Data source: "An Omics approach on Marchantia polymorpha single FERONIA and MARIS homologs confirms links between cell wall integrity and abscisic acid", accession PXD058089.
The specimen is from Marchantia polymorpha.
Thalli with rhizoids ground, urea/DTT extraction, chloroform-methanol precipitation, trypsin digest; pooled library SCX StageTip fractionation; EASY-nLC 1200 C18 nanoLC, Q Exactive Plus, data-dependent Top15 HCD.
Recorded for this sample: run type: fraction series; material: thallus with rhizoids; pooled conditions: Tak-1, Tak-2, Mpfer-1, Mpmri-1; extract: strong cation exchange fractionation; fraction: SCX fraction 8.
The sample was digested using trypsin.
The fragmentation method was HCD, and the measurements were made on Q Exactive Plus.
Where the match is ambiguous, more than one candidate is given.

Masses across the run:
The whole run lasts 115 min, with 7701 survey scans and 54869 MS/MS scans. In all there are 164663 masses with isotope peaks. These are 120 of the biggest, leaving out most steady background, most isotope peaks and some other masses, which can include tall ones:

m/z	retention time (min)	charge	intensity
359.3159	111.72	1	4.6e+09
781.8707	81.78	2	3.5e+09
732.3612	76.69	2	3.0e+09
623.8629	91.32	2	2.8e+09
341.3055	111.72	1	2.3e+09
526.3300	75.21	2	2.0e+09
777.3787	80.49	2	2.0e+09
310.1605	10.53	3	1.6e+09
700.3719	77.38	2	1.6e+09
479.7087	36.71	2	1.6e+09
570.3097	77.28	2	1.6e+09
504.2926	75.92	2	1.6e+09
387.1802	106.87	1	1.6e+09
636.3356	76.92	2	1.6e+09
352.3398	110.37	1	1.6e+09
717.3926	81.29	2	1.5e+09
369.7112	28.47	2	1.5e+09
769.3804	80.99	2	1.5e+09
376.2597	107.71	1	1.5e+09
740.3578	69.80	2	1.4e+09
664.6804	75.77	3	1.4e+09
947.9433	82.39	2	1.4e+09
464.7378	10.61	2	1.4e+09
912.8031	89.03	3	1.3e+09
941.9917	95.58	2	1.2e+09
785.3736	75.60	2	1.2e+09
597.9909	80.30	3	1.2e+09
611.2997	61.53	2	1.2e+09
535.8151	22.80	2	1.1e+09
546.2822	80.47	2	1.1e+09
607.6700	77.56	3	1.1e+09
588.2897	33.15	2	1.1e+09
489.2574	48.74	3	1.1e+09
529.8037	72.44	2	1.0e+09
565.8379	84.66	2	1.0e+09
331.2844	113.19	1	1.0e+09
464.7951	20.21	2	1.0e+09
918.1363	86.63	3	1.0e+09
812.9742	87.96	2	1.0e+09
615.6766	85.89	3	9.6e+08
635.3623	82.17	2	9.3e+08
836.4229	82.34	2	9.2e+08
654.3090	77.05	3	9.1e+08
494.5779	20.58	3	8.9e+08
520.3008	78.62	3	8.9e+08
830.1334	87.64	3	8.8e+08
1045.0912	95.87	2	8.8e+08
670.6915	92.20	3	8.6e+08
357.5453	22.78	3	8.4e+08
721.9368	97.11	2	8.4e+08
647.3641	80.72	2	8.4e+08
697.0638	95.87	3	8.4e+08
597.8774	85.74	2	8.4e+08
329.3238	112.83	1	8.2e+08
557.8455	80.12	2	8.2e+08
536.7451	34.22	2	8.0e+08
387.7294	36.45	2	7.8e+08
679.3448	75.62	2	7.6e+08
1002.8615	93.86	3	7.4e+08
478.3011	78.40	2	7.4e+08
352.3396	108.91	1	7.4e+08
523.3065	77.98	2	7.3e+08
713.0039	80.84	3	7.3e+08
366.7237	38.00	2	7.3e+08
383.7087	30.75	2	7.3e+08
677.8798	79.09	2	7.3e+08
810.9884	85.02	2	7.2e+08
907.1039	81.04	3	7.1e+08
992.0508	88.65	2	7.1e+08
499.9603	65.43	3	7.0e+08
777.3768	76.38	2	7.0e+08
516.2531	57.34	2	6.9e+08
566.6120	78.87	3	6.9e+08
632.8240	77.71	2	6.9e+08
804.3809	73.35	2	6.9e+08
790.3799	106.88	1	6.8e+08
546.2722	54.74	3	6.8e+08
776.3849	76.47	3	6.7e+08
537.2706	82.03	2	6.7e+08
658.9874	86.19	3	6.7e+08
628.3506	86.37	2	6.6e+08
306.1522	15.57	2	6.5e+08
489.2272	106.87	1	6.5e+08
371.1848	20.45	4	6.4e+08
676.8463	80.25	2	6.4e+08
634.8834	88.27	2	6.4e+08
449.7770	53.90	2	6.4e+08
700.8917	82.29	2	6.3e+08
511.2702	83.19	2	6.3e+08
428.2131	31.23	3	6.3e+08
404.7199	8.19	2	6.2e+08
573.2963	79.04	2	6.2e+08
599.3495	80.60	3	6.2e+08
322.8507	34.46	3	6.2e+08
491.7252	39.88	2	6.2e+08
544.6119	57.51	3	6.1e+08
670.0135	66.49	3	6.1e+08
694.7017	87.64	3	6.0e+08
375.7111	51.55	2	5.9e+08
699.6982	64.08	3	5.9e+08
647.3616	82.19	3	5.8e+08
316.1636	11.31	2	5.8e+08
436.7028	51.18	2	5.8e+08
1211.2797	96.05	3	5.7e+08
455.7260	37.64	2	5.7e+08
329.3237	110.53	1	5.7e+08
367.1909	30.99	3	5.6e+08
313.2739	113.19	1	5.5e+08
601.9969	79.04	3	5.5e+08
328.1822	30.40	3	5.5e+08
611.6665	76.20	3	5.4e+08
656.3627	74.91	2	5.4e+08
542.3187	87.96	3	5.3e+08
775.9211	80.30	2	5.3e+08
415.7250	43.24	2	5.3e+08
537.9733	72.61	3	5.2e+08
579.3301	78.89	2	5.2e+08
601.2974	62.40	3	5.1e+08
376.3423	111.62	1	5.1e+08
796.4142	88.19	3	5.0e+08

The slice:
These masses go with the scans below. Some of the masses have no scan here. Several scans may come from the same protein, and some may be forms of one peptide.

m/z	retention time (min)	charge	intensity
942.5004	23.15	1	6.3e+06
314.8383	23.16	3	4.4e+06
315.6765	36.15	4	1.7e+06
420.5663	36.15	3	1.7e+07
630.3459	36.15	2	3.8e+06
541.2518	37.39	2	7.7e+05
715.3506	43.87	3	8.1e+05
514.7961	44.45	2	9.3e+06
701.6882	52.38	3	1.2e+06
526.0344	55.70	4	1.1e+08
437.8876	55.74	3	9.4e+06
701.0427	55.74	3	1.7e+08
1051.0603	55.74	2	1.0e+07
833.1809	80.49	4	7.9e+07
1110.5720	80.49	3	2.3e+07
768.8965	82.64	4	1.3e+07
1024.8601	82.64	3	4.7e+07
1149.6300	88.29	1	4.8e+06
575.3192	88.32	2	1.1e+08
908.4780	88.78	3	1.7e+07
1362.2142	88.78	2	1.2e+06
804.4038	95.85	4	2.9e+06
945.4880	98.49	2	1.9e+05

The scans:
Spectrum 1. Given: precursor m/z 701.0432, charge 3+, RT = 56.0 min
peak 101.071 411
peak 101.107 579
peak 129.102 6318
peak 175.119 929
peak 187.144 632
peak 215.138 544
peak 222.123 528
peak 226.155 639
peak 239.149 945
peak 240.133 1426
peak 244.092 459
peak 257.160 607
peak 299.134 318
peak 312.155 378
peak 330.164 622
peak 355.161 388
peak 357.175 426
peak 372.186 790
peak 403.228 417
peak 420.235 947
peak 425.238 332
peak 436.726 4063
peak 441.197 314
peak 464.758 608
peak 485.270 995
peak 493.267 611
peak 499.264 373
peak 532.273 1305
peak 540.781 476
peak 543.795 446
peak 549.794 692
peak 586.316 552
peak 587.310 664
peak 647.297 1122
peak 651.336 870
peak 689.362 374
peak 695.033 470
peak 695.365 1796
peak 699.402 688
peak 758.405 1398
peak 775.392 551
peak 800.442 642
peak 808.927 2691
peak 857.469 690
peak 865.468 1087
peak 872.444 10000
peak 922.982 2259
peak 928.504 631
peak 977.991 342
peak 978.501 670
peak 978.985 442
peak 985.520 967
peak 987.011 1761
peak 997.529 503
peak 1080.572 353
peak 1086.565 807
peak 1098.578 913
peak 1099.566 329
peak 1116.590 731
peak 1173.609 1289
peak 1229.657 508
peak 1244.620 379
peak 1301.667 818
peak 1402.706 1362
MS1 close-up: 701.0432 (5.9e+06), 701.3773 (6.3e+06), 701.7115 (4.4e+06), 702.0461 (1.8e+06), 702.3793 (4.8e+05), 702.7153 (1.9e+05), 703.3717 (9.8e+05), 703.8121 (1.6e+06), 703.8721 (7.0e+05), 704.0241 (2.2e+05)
Match: KQDITITGASTLPKDEVER, almost certain
Ions assigned: 101.071 [imm. Q], 101.107 [a1], 175.119 [y1], 187.144 [internal IT-28], 215.138 [internal IT], 226.155 [internal PK], 239.149 [b2-18], 240.133 [b2-17], 244.092 [internal QD], 257.160 [b2], 312.155 [internal DIT-18], 330.164 [internal DIT], 355.161 [b3-17], 357.175 [internal QDI], 372.186 [b3], 403.228 [y3], 420.235 [b8-18^2+], 436.726 [y7^2+], 464.758 [b9^2+], 485.270 [b4], 493.267 [y8^2+], 499.264 [b10-18^2+], 532.273 [y4], 543.795 [y9^2+], 549.794 [b11-18^2+], 586.316 [b5], 587.310 [y10^2+], 647.297 [y5], 651.336 [y12^2+], 695.033 [precursor-18^3+], 695.365 [precursor-17^3+], 699.402 [b6], 758.405 [y14^2+], 775.392 [y6], 800.442 [b7], 808.927 [y15^2+], 857.469 [b8], 865.468 [y16^2+], 872.444 [y7], 922.982 [y17^2+], 928.504 [b9], 978.501 [y18-17^2+], 985.520 [y8], 987.011 [y18^2+], 997.529 [b10-18], 1086.565 [y9], 1098.578 [b11-18], 1099.566 [b11-17], 1116.590 [b11], 1173.609 [y10], 1229.657 [b12], 1301.667 [y12], 1402.706 [y13]

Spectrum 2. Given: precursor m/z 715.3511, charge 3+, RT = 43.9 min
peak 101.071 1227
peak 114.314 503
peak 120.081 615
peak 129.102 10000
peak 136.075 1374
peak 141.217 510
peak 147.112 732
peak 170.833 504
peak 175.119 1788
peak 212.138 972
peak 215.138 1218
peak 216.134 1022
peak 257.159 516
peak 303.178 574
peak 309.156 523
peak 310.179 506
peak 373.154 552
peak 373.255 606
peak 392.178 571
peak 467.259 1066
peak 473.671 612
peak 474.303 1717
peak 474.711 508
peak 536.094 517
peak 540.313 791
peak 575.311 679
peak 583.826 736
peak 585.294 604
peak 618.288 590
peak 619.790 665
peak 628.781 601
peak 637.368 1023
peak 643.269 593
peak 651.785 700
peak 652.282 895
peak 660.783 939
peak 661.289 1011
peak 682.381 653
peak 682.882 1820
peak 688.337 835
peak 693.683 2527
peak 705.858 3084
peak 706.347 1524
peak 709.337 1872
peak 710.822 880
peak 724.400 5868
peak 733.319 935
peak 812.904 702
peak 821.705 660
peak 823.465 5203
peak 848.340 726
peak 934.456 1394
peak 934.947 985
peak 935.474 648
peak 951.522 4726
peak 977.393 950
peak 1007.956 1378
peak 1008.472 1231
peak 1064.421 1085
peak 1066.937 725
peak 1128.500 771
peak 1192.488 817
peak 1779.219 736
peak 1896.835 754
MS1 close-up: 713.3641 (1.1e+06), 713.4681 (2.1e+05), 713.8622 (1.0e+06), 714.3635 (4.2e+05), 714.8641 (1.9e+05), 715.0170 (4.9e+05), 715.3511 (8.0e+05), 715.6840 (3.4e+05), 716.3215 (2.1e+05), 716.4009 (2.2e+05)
Match: KM[+15.9949]NEVDDESKQVSYTVVR at M+1, almost certain
Ions assigned: 101.071 [imm. Q], 136.075 [imm. Y], 175.119 [y1], 212.138 [b2-64], 216.134 [internal SK], 257.159 [y2-17], 310.179 [y5-18^2+], 373.154 [b3-17], 373.255 [y3], 467.259 [y8-18^2+], 474.303 [y4], 540.313 [y9^2+], 575.311 [y10-17^2+], 583.826 [y10^2+], 585.294 [y15^3+], 618.288 [b5], 637.368 [y5], 651.785 [b11-18^2+], 652.282 [b11-17^2+], 660.783 [b11^2+], 661.289 [b11^2+ isotope], 693.683 [precursor-64^3+], 705.858 [y12^2+], 709.337 [precursor-17^3+], 724.400 [y6], 733.319 [b6], 812.904 [y14^2+], 823.465 [y7], 848.340 [b7], 934.456 [y16^2+], 951.522 [y8], 977.393 [b8], 1007.956 [y17^2+], 1064.421 [b9]

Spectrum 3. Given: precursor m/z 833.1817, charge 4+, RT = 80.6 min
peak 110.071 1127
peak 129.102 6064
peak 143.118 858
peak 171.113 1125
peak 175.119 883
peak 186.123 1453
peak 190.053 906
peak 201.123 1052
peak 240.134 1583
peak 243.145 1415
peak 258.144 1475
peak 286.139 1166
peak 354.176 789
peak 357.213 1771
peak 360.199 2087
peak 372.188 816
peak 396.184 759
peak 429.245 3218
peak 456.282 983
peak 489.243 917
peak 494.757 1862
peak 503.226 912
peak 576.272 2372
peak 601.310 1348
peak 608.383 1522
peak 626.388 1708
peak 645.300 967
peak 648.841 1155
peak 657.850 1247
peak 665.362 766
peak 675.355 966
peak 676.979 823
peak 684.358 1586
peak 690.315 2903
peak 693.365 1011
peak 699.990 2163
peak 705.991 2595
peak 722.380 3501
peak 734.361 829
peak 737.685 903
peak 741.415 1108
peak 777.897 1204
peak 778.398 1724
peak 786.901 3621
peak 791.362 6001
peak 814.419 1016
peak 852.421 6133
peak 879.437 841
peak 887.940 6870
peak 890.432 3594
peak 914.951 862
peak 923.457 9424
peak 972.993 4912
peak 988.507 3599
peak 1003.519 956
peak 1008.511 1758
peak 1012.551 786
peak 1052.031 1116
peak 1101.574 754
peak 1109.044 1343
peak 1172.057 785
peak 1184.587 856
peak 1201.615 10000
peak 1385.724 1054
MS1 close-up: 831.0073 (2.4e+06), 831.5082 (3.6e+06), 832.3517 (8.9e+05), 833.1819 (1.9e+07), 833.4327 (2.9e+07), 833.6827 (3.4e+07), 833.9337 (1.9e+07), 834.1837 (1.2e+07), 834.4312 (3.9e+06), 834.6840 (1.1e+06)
Match: EKVVGIDLGTTNSAVAAMEGGKPTIVTNSEGQR, almost certain
Ions assigned: 143.118 [internal GI-28], 171.113 [internal GI], 175.119 [y1], 186.123 [internal GK], 201.123 [internal VT], 240.134 [b2-18], 243.145 [internal GGK], 258.144 [b2], 286.139 [internal GID], 357.213 [b3], 360.199 [y3], 372.188 [internal NSAV], 396.184 [y7^2+], 456.282 [b4], 489.243 [y4], 576.272 [y5], 601.310 [y11^2+], 626.388 [b6], 648.841 [b13-18^2+], 657.850 [b13^2+], 665.362 [y12^2+], 684.358 [b14-18^2+], 690.315 [y6], 693.365 [b14^2+], 722.380 [y14^2+], 741.415 [b7], 777.897 [y15-18^2+], 778.398 [y15-18^2+ isotope], 786.901 [y15^2+], 791.362 [y7], 852.421 [y16^2+], 887.940 [y17^2+], 890.432 [y8], 914.951 [y18-17^2+], 923.457 [y18^2+], 972.993 [y19^2+], 1003.519 [y9], 1008.511 [y20^2+], 1052.031 [y21^2+], 1109.044 [y22^2+], 1184.587 [y11-17], 1201.615 [y11], 1385.724 [b14]

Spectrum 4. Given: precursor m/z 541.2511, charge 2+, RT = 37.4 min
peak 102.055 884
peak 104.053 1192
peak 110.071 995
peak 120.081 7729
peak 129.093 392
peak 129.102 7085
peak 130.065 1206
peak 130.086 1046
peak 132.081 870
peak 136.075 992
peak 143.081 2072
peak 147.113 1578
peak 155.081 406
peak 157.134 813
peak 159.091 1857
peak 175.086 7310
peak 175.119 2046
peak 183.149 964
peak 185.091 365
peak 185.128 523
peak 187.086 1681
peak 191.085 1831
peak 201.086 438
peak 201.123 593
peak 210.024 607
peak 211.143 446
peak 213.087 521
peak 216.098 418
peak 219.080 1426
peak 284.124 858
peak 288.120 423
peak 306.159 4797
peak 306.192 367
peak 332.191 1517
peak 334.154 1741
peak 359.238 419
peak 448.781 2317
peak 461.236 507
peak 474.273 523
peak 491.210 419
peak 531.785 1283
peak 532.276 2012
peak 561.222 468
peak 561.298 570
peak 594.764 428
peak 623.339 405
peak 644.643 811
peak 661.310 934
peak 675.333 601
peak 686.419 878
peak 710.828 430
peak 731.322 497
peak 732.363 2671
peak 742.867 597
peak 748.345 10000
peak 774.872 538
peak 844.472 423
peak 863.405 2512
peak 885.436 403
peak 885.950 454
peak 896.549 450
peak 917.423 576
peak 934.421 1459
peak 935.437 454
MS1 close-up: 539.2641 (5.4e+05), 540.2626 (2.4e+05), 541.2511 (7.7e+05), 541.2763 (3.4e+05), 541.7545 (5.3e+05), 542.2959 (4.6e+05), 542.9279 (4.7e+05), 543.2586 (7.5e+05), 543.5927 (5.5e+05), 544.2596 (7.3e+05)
Match: FWSEAEGQK, almost certain
Ions assigned: 102.055 [imm. E], 120.081 [imm. F], 129.102 [y1-18], 130.086 [y1-17], 147.113 [y1], 159.091 [imm. W], 288.120 [internal SEA], 306.159 [a2], 332.191 [y3], 334.154 [b2], 461.236 [y4], 532.276 [y5], 661.310 [y6], 731.322 [y7-17], 748.345 [y7], 934.421 [y8]

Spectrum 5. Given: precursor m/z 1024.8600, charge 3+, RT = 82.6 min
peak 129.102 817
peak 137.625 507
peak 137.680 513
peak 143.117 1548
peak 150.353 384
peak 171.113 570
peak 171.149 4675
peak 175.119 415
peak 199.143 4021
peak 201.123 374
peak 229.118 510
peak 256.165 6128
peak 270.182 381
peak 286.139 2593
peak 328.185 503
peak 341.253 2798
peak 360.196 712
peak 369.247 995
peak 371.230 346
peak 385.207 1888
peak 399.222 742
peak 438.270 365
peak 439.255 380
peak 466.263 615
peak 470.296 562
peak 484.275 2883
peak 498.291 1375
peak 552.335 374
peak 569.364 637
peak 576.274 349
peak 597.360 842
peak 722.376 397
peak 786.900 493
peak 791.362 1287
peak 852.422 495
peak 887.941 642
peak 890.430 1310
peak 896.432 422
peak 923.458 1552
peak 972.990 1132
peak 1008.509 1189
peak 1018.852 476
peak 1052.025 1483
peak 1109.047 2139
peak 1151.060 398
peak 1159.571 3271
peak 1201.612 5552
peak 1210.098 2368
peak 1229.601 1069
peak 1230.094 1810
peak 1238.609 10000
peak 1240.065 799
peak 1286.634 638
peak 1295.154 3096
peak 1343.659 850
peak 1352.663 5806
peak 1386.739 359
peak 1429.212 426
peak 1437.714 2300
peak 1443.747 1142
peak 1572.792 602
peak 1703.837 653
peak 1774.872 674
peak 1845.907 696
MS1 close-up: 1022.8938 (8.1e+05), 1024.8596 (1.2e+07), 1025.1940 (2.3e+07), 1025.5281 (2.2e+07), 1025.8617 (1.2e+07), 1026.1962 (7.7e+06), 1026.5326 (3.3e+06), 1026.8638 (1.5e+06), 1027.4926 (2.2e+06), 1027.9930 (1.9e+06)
Compared with scan 3, this peptide measures about 257.14 Da lighter. Shared peaks include scan 3's y15^2+, y16^2+, y17^2+, y18^2+, y19^2+, y20^2+, y21^2+ and y22^2+. Shifted by that mass: that scan's b4 to 199.143 (b2 here), b6 to 369.247 (b4 here), b7 to 484.275 (b5 here).
Match: VVGIDLGTTNSAVAAMEGGKPTIVTNSEGQR, almost certain
Ions assigned: 143.117 [internal GI-28], 171.113 [internal GI], 171.149 [a2], 175.119 [y1], 199.143 [b2], 201.123 [internal VT], 229.118 [internal ID], 256.165 [b3], 270.182 [internal VGI], 286.139 [internal GID], 341.253 [a4], 360.196 [y3], 369.247 [b4], 385.207 [internal VGID], 399.222 [internal GIDL], 466.263 [b5-18], 484.275 [b5], 569.364 [a6], 576.274 [y5], 597.360 [b6], 722.376 [y14^2+], 786.900 [y15^2+], 791.362 [y7], 852.422 [y16^2+], 887.941 [y17^2+], 890.430 [y8], 923.458 [y18^2+], 972.990 [y19^2+], 1008.509 [y20^2+], 1018.852 [precursor-18^3+], 1052.025 [y21^2+], 1109.047 [y22^2+], 1151.060 [y23-17^2+], 1159.571 [y23^2+], 1201.612 [y11], 1210.098 [y24^2+], 1229.601 [y25-18^2+], 1230.094 [y25-17^2+], 1238.609 [y25^2+], 1286.634 [y26-17^2+], 1295.154 [y26^2+], 1343.659 [y27-18^2+], 1352.663 [y27^2+], 1386.739 [y13], 1429.212 [y29-17^2+], 1437.714 [y29^2+], 1443.747 [y14], 1572.792 [y15], 1703.837 [y16], 1774.872 [y17], 1845.907 [y18]

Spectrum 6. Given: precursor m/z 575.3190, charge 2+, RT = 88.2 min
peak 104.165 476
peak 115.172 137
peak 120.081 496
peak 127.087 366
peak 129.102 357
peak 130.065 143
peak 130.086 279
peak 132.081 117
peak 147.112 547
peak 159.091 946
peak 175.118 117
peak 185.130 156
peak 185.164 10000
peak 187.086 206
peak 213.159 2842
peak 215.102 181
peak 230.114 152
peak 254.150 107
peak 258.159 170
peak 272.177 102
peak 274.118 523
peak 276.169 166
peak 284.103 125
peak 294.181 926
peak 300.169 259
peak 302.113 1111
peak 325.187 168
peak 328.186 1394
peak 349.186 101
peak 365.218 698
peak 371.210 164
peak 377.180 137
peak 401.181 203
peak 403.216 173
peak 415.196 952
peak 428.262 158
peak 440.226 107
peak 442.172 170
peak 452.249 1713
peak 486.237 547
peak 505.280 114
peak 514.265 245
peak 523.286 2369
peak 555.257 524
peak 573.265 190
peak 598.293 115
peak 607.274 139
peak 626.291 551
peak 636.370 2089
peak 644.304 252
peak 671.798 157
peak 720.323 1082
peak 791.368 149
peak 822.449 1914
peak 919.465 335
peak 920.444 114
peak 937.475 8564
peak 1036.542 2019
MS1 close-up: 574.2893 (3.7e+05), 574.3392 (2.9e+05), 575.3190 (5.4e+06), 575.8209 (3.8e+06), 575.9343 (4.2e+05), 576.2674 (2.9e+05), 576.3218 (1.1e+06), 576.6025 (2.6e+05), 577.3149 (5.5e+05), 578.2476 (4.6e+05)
Match: IVDWLASAFK, almost certain
Ions assigned: 120.081 [imm. F], 129.102 [y1-18], 130.086 [y1-17], 147.112 [y1], 159.091 [imm. W], 185.130 [internal LA], 185.164 [a2], 213.159 [b2], 215.102 [internal VD], 230.114 [internal ASA], 272.177 [internal WL-28], 274.118 [internal DW-28], 276.169 [y2-18], 294.181 [y2], 300.169 [internal WL], 302.113 [internal DW], 328.186 [b3], 365.218 [y3], 377.180 [internal ASAF], 401.181 [internal VDW], 403.216 [y7-17^2+], 415.196 [internal DWL], 452.249 [y4], 486.237 [internal DWLA], 505.280 [y5-18], 514.265 [b4], 523.286 [y5], 636.370 [y6], 822.449 [y7], 919.465 [y8-18], 920.444 [y8-17], 937.475 [y8], 1036.542 [y9]

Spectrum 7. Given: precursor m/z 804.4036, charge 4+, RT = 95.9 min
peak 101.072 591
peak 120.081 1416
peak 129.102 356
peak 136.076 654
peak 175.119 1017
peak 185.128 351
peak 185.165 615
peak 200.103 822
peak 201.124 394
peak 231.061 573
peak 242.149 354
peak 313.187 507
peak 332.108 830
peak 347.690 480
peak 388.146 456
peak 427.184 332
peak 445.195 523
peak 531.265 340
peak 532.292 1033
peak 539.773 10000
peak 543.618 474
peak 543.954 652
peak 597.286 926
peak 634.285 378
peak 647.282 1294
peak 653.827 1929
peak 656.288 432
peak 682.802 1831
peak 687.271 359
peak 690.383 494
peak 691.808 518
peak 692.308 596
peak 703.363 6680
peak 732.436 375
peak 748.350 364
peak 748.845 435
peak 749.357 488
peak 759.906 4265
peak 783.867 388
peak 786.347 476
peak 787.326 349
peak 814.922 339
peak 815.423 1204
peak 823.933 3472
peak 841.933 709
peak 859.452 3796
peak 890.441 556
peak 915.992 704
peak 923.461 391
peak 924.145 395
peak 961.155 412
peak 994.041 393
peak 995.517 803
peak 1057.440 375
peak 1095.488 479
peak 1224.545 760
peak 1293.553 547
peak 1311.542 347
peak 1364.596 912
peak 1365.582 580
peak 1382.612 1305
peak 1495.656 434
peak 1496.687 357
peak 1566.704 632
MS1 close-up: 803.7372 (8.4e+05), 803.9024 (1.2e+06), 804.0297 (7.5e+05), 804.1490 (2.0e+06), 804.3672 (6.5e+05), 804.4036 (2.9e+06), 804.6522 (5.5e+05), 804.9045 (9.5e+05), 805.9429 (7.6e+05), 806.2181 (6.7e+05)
Match: DDTLVDAHDLESALAQIVIDPTADRHPER at M+2, almost certain
Ions assigned: 101.072 [imm. Q], 175.119 [y1], 185.128 [internal AL], 200.103 [internal AQ], 231.061 [b2], 242.149 [internal QI], 313.187 [internal LAQ], 332.108 [b3], 347.690 [y5^2+], 427.184 [b4-18], 445.195 [b4], 539.773 [y9^2+], 597.286 [y10^2+], 647.282 [b12-18^2+], 653.827 [y11^2+], 656.288 [b12^2+], 682.802 [b13-18^2+], 691.808 [b13^2+], 692.308 [b13^2+ isotope], 703.363 [y12^2+], 748.350 [b14^2+], 748.845 [b14^2+ isotope], 759.906 [y13^2+], 783.867 [b15^2+], 814.922 [y14-18^2+], 815.423 [y14-17^2+], 823.933 [y14^2+], 859.452 [y15^2+], 890.441 [y24^3+], 915.992 [y16^2+], 923.461 [y25^3+], 961.155 [y26^3+], 1095.488 [b10], 1224.545 [b11], 1293.553 [b12-18], 1364.596 [b13-18], 1382.612 [b13]

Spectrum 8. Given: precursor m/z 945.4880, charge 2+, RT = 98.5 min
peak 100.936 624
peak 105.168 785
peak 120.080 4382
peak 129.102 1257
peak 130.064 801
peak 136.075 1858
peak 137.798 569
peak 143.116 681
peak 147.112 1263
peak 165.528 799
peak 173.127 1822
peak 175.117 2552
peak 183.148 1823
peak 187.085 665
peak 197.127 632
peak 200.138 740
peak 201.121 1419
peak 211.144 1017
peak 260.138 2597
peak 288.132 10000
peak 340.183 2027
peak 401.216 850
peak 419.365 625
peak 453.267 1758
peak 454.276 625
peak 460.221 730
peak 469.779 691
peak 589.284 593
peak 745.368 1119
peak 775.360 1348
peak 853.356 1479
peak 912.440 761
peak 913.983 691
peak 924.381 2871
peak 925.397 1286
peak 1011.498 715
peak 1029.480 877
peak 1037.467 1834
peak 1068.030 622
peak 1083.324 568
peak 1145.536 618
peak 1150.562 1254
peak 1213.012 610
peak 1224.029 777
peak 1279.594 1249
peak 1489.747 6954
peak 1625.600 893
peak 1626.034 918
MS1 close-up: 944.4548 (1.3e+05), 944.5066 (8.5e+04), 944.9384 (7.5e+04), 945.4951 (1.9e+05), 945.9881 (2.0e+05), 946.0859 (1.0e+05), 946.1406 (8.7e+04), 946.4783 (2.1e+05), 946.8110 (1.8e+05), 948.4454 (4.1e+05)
Match: TWIPLELIASEAEFDR, highly likely
Ions assigned: 120.080 [imm. F], 175.117 [y1], 183.148 [internal IP-28], 211.144 [internal IP], 260.138 [a2], 288.132 [b2], 340.183 [internal PLE], 401.216 [b3], 453.267 [internal IPLE], 745.368 [y13^2+], 853.356 [y7], 924.381 [y8], 1037.467 [y9], 1150.562 [y10], 1279.594 [y11], 1489.747 [y13]

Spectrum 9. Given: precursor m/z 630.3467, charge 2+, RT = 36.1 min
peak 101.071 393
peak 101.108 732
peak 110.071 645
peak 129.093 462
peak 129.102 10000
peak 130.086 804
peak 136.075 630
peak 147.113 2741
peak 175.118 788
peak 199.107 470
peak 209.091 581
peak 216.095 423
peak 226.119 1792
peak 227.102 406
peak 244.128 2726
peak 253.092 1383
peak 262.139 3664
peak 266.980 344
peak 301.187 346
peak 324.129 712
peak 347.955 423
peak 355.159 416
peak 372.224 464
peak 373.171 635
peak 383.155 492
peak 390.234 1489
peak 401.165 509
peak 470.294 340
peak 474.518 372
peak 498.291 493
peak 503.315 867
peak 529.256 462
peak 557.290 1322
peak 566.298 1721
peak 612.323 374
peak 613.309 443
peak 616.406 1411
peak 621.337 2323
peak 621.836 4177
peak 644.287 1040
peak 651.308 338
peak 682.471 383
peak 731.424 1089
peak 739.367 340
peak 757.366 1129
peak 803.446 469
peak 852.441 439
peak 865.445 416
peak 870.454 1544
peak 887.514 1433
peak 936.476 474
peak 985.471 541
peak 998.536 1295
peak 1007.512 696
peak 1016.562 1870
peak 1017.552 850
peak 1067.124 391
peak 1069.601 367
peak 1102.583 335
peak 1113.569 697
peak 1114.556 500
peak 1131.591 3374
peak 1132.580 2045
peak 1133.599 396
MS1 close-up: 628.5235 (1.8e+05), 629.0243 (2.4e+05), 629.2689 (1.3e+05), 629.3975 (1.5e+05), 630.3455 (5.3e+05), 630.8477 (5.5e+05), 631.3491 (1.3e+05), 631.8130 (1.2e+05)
Match: KDEGVDLLKDK, almost certain
Ions assigned: 101.108 [a1], 129.102 [y1-18], 130.086 [y1-17], 147.113 [y1], 226.119 [b2-18], 227.102 [b2-17], 244.128 [b2], 262.139 [y2], 355.159 [b3-18], 372.224 [y3-18], 373.171 [b3], 390.234 [y3], 401.165 [internal DEGV], 470.294 [internal DLLK], 503.315 [y4], 529.256 [b5], 557.290 [b10^2+], 566.298 [y10^2+], 616.406 [y5], 621.337 [precursor-18^2+], 621.836 [precursor-17^2+], 644.287 [b6], 731.424 [y6], 739.367 [b7-18], 757.366 [b7], 852.441 [b8-18], 870.454 [b8], 887.514 [y8], 998.536 [b9], 1016.562 [y9], 1113.569 [b10], 1114.556 [y10-17], 1131.591 [y10]

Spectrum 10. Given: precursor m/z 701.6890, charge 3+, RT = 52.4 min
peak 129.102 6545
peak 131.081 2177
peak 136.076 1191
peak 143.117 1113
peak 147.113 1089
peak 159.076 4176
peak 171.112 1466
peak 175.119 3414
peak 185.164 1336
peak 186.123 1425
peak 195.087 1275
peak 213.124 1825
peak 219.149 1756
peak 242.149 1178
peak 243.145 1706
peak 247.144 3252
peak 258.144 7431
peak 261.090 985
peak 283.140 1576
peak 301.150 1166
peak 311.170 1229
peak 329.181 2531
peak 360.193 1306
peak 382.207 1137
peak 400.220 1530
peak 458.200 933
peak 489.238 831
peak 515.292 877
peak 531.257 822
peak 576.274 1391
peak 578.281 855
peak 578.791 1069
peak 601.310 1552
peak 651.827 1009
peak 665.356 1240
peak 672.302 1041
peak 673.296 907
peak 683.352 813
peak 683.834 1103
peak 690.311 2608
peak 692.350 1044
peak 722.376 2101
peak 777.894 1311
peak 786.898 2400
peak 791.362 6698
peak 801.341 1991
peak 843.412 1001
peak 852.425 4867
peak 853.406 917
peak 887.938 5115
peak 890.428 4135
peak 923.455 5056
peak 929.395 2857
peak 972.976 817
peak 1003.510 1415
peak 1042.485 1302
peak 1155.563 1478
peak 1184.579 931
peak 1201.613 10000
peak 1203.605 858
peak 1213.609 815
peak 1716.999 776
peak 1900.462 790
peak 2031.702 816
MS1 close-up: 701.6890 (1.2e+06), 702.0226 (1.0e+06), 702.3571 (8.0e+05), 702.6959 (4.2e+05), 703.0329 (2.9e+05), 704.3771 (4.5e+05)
Compared with scan 5, this peptide measures about 969.51 Da lighter. Recurring here: that scan's y7, y8, y11, y14^2+, y15^2+, y16^2+, y17^2+ and y18^2+.
Match: SAVAAMEGGKPTIVTNSEGQR, almost certain
Ions assigned: 131.081 [a2], 143.117 [internal AV-28], 159.076 [b2], 171.112 [internal AV], 175.119 [y1], 186.123 [internal GK], 242.149 [internal AVA], 243.145 [internal GGK], 258.144 [b3], 261.090 [internal ME], 311.170 [b4-18], 329.181 [b4], 360.193 [y3], 382.207 [b5-18], 400.220 [b5], 489.238 [y4], 531.257 [b6], 576.274 [y5], 601.310 [y11^2+], 665.356 [y12^2+], 672.302 [y6-18], 673.296 [y6-17], 690.311 [y6], 722.376 [y14^2+], 777.894 [y15-18^2+], 786.898 [y15^2+], 791.362 [y7], 843.412 [y16-18^2+], 852.425 [y16^2+], 887.938 [y17^2+], 890.428 [y8], 923.455 [y18^2+], 1003.510 [y9], 1184.579 [y11-17], 1201.613 [y11], 1213.609 [b13]

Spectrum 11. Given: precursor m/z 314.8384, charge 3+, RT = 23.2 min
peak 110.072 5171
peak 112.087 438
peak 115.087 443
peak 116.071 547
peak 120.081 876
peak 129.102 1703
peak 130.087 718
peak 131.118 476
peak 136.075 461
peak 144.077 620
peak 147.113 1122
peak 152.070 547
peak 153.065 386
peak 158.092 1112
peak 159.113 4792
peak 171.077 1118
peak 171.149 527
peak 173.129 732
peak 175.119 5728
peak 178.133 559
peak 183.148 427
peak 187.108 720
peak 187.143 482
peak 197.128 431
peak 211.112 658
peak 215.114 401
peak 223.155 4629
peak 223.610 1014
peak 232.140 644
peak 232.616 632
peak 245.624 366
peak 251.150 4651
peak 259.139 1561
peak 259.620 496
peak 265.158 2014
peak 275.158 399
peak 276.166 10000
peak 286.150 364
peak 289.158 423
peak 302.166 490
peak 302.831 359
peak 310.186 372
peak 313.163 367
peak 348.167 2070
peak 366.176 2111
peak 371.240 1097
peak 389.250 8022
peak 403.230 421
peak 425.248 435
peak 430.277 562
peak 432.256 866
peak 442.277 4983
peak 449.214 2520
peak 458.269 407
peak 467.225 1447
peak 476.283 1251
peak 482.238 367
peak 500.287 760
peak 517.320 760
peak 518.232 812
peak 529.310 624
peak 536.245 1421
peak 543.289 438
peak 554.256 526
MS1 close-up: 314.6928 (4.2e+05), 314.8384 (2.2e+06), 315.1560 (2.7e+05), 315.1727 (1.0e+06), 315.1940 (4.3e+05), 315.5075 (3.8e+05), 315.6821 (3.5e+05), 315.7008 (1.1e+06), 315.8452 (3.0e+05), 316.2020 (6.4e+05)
Match: HIDTSLTR, almost certain
Ions assigned: 110.072 [imm. H], 112.087 [imm. R-17], 158.092 [y1-17], 175.119 [y1], 223.155 [a2], 251.150 [b2], 259.139 [y2-17], 276.166 [y2], 348.167 [b3-18], 366.176 [b3], 371.240 [y3-18], 389.250 [y3], 449.214 [b4-18], 458.269 [y4-18], 467.225 [b4], 476.283 [y4], 536.245 [b5-18], 554.256 [b5]

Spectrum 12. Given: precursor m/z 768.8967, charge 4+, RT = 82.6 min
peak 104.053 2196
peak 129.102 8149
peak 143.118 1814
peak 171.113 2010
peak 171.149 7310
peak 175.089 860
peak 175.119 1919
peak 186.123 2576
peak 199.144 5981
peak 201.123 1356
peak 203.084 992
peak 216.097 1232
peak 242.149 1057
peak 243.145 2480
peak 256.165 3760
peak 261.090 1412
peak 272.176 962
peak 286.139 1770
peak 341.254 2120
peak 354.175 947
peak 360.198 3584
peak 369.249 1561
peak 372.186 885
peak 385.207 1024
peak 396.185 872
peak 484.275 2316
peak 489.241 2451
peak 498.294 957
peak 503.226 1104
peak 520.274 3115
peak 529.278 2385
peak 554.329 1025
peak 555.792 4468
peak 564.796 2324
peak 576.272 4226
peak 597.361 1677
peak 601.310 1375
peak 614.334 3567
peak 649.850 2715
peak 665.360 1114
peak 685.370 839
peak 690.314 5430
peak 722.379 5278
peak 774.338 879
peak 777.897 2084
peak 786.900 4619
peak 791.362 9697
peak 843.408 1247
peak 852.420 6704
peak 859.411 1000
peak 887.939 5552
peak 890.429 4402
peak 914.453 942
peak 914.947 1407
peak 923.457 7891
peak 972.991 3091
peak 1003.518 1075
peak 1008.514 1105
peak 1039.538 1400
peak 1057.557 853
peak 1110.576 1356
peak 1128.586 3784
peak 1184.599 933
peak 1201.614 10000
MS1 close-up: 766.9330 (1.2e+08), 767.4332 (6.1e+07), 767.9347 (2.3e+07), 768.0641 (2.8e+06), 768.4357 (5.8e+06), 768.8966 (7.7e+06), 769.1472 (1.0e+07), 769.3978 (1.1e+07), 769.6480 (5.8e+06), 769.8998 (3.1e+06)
Same neutral mass as scan 5, at another charge and at about the same time. Shared peaks include scan 5's y11, y14^2+, y15^2+, y16^2+, y17^2+, y18^2+, y19^2+ and y20^2+.
Match: VVGIDLGTTNSAVAAMEGGKPTIVTNSEGQR, almost certain
Ions assigned: 104.053 [imm. M], 143.118 [internal GI-28], 171.113 [internal GI], 171.149 [a2], 175.089 [internal AM-28], 175.119 [y1], 186.123 [internal GK], 199.144 [b2], 201.123 [internal VT], 203.084 [internal AM], 216.097 [internal TN], 242.149 [internal AVA], 243.145 [internal GGK], 256.165 [b3], 261.090 [internal ME], 286.139 [internal GID], 341.254 [a4], 360.198 [y3], 369.249 [b4], 372.186 [internal NSAV], 385.207 [internal VGID], 396.185 [y7^2+], 484.275 [b5], 489.241 [y4], 576.272 [y5], 597.361 [b6], 601.310 [y11^2+], 665.360 [y12^2+], 690.314 [y6], 722.379 [y14^2+], 774.338 [y7-17], 777.897 [y15-18^2+], 786.900 [y15^2+], 791.362 [y7], 843.408 [y16-18^2+], 852.420 [y16^2+], 887.939 [y17^2+], 890.429 [y8], 914.453 [y18-18^2+], 914.947 [y18-17^2+], 923.457 [y18^2+], 972.991 [y19^2+], 1003.518 [y9], 1008.514 [y20^2+], 1039.538 [b11-18], 1057.557 [b11], 1110.576 [b12-18], 1128.586 [b12], 1201.614 [y11]

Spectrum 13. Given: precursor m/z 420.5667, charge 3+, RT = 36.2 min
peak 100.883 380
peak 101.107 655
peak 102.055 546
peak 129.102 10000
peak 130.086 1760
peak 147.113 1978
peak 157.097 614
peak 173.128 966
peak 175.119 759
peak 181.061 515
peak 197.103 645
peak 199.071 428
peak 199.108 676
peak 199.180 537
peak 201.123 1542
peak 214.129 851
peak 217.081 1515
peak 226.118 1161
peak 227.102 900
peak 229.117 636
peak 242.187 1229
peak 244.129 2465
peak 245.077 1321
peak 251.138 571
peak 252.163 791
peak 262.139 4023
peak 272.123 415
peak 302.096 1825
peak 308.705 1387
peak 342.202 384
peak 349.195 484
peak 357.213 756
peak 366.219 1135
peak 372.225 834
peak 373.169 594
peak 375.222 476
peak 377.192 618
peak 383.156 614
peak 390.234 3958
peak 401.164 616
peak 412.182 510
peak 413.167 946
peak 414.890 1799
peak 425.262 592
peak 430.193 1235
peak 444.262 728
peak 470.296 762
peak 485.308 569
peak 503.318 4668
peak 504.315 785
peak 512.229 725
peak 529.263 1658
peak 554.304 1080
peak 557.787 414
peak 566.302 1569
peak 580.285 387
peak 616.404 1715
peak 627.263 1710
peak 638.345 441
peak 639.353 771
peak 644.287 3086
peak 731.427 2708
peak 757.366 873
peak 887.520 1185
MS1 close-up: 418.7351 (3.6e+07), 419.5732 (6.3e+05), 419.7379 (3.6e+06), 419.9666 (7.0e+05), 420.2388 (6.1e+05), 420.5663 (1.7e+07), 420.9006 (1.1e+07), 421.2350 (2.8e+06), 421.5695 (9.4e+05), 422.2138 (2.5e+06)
The same neutral mass as scan 9, at another charge and at about the same time. Recurring here: that scan's y1, y2, y3, y4, y5, y6, y8 and y10^2+.
Match: KDEGVDLLKDK, almost certain
Ions assigned: 101.107 [a1], 102.055 [imm. E], 129.102 [y1-18], 130.086 [y1-17], 147.113 [y1], 157.097 [internal GV], 201.123 [internal DL-28], 217.081 [internal DE-28], 226.118 [b2-18], 227.102 [b2-17], 229.117 [internal DL], 242.187 [internal LK], 244.129 [b2], 245.077 [internal DE], 252.163 [y4^2+], 262.139 [y2], 272.123 [internal GVD], 302.096 [internal DEG], 308.705 [y5^2+], 342.202 [internal DLL], 357.213 [y6-18^2+], 366.219 [y6^2+], 372.225 [y3-18], 373.169 [b3], 390.234 [y3], 401.164 [internal DEGV], 412.182 [b4-18], 413.167 [b4-17], 414.890 [precursor-17^3+], 430.193 [b4], 444.262 [y8^2+], 470.296 [internal DLLK], 485.308 [y4-18], 503.318 [y4], 512.229 [b5-17], 529.263 [b5], 557.787 [y10-17^2+], 566.302 [y10^2+], 616.404 [y5], 627.263 [b6-17], 644.287 [b6], 731.427 [y6], 757.366 [b7], 887.520 [y8]

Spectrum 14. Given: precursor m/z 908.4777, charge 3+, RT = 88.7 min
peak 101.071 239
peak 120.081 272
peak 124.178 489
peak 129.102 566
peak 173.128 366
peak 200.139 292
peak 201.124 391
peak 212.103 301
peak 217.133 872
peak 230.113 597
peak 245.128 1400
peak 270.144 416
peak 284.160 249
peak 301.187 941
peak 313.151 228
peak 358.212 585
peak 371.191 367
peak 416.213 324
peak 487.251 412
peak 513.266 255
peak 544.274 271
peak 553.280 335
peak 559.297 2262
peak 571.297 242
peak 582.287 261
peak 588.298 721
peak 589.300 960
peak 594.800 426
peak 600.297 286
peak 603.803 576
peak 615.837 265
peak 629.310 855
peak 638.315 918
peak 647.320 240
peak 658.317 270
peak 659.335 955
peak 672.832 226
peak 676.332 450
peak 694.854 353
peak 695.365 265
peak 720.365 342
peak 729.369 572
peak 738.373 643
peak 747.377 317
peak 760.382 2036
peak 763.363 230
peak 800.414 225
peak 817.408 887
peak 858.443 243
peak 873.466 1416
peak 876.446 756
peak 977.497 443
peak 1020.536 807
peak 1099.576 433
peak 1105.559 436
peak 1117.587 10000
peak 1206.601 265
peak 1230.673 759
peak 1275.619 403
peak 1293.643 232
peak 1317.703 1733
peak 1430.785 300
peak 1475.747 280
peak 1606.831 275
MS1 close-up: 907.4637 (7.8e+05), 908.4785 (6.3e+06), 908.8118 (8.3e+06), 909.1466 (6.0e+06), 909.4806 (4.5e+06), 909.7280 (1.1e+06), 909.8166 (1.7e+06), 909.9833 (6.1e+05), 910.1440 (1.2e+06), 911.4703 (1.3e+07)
Match: AKM[+15.9949]ELSSLTQTSISLPFITATADGPK, almost certain
Ions assigned: 101.071 [imm. Q], 120.081 [imm. F], 129.102 [y1-18], 173.128 [internal LS-28], 200.139 [b2], 201.124 [internal LS], 212.103 [internal TQ-18], 217.133 [internal PF-28], 230.113 [internal TQ], 245.128 [internal PF], 284.160 [y3-17], 301.187 [y3], 358.212 [internal LPF], 416.213 [y4], 487.251 [y5], 544.274 [b10-18^2+], 553.280 [b10^2+], 559.297 [y11^2+], 588.298 [y6], 589.300 [b5], 594.800 [b11-18^2+], 603.803 [b11^2+], 615.837 [y12^2+], 638.315 [b12-18^2+], 647.320 [b12^2+], 658.317 [b6-18], 659.335 [y7], 676.332 [b6], 694.854 [b13-18^2+], 738.373 [b14-18^2+], 747.377 [b14^2+], 760.382 [y8], 763.363 [b7], 858.443 [b8-18], 873.466 [y9], 876.446 [b8], 977.497 [b9], 1020.536 [y10], 1099.576 [y11-18], 1105.559 [b10], 1117.587 [y11], 1206.601 [b11], 1230.673 [y12], 1275.619 [b12-18], 1293.643 [b12], 1317.703 [y13], 1430.785 [y14], 1475.747 [b14-18], 1606.831 [b15]

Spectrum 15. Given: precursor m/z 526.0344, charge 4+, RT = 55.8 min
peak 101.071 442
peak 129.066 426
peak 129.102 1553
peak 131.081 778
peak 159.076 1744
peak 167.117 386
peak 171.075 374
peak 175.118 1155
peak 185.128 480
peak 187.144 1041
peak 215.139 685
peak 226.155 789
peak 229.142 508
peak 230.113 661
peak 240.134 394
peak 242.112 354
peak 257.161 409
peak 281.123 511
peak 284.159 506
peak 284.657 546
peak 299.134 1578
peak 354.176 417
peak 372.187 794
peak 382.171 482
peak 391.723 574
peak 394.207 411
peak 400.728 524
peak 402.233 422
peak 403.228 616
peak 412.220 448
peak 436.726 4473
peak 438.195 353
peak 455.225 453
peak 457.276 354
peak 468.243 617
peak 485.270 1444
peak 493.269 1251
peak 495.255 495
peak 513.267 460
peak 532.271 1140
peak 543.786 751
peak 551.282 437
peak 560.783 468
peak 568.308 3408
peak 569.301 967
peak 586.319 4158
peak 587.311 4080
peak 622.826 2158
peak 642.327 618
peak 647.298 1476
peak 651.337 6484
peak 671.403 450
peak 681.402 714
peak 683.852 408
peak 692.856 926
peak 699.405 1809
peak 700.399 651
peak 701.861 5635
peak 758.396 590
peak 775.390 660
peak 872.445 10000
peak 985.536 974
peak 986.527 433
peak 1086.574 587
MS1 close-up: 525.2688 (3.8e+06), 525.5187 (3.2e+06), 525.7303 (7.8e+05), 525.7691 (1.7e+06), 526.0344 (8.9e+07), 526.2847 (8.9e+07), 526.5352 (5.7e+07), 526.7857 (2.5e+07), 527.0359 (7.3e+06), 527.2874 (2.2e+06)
The same neutral mass as scan 1, in a different charge state and at about the same time. The peaks in common include that scan's y7^2+, y8, y8^2+, y9, y9^2+, y10^2+, y12^2+ and y14^2+.
Match: KQDITITGASTLPKDEVER, almost certain
Ions assigned: 101.071 [imm. Q], 129.066 [internal GA], 131.081 [internal TG-28], 159.076 [internal TG], 175.118 [y1], 187.144 [internal IT-28], 215.139 [internal IT], 226.155 [internal PK], 230.113 [internal TGA], 240.134 [b2-17], 257.161 [b2], 284.657 [b5-18^2+], 354.176 [b3-18], 372.187 [b3], 391.723 [b7-18^2+], 400.728 [b7^2+], 403.228 [y3], 436.726 [y7^2+], 457.276 [a4], 468.243 [y13^3+], 485.270 [b4], 493.269 [y8^2+], 532.271 [y4], 543.786 [y9^2+], 568.308 [b5-18], 586.319 [b5], 587.311 [y10^2+], 622.826 [y11^2+], 642.327 [y12-18^2+], 647.298 [y5], 651.337 [y12^2+], 671.403 [a6], 692.856 [y13-18^2+], 699.405 [b6], 701.861 [y13^2+], 758.396 [y14^2+], 775.390 [y6], 872.445 [y7], 985.536 [y8], 1086.574 [y9]

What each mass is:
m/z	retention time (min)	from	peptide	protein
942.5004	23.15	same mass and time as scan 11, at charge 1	HIDTSLTR	Uncharacterized protein (A0A176WKT2)
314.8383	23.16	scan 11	HIDTSLTR	Uncharacterized protein (A0A176WKT2)
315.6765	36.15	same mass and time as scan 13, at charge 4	KDEGVDLLKDK	Uncharacterized protein (A0A176WKT2)
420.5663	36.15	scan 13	KDEGVDLLKDK	Uncharacterized protein (A0A176WKT2)
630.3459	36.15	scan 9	KDEGVDLLKDK	Uncharacterized protein (A0A176WKT2)
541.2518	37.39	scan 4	FWSEAEGQK	Thioredoxin domain-containing protein (A0A176WBD0)
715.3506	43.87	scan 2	KM[+15.9949]NEVDDESKQVSYTVVR at M+1	Uncharacterized protein (A0A176WKT2)
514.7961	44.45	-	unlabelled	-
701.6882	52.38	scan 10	SAVAAMEGGKPTIVTNSEGQR	Uncharacterized protein (A0A176WKT2)
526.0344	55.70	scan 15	KQDITITGASTLPKDEVER	Uncharacterized protein (A0A176WKT2)
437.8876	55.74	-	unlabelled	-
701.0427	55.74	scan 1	KQDITITGASTLPKDEVER	Uncharacterized protein (A0A176WKT2)
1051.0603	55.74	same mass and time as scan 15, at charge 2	KQDITITGASTLPKDEVER	Uncharacterized protein (A0A176WKT2)
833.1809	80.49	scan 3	EKVVGIDLGTTNSAVAAMEGGKPTIVTNSEGQR	Uncharacterized protein (A0A176WKT2)
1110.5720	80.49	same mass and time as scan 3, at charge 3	EKVVGIDLGTTNSAVAAMEGGKPTIVTNSEGQR	Uncharacterized protein (A0A176WKT2)
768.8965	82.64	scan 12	VVGIDLGTTNSAVAAMEGGKPTIVTNSEGQR	Uncharacterized protein (A0A176WKT2)
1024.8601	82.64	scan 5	VVGIDLGTTNSAVAAMEGGKPTIVTNSEGQR	Uncharacterized protein (A0A176WKT2)
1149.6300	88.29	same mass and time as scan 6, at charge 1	IVDWLASAFK	Uncharacterized protein (A0A176WKT2)
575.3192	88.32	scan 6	IVDWLASAFK	Uncharacterized protein (A0A176WKT2)
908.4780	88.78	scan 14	AKM[+15.9949]ELSSLTQTSISLPFITATADGPK	Uncharacterized protein (A0A176WKT2)
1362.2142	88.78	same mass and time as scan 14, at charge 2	AKM[+15.9949]ELSSLTQTSISLPFITATADGPK	Uncharacterized protein (A0A176WKT2)
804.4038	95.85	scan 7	DDTLVDAHDLESALAQIVIDPTADRHPER at M+2	Thioredoxin domain-containing protein (A0A176WBD0)
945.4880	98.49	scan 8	TWIPLELIASEAEFDR	Thioredoxin domain-containing protein (A0A176WBD0)

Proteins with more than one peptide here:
- Scans 1, 2, 3, 5, 6, 9, 10, 11, 12, 13, 14 and 15: 9 peptides of Uncharacterized protein (AXG93_1409s1230, A0A176WKT2). These scans cover residues 77-109, 151-168, 306-326, 339-372 and 566-584 of its 711 residues.
- Scans 4, 7 and 8: 3 peptides of Thioredoxin domain-containing protein (AXG93_509s1450, A0A176WBD0). These scans cover residues 37-45, 149-177 and 466-481 of its 585 residues.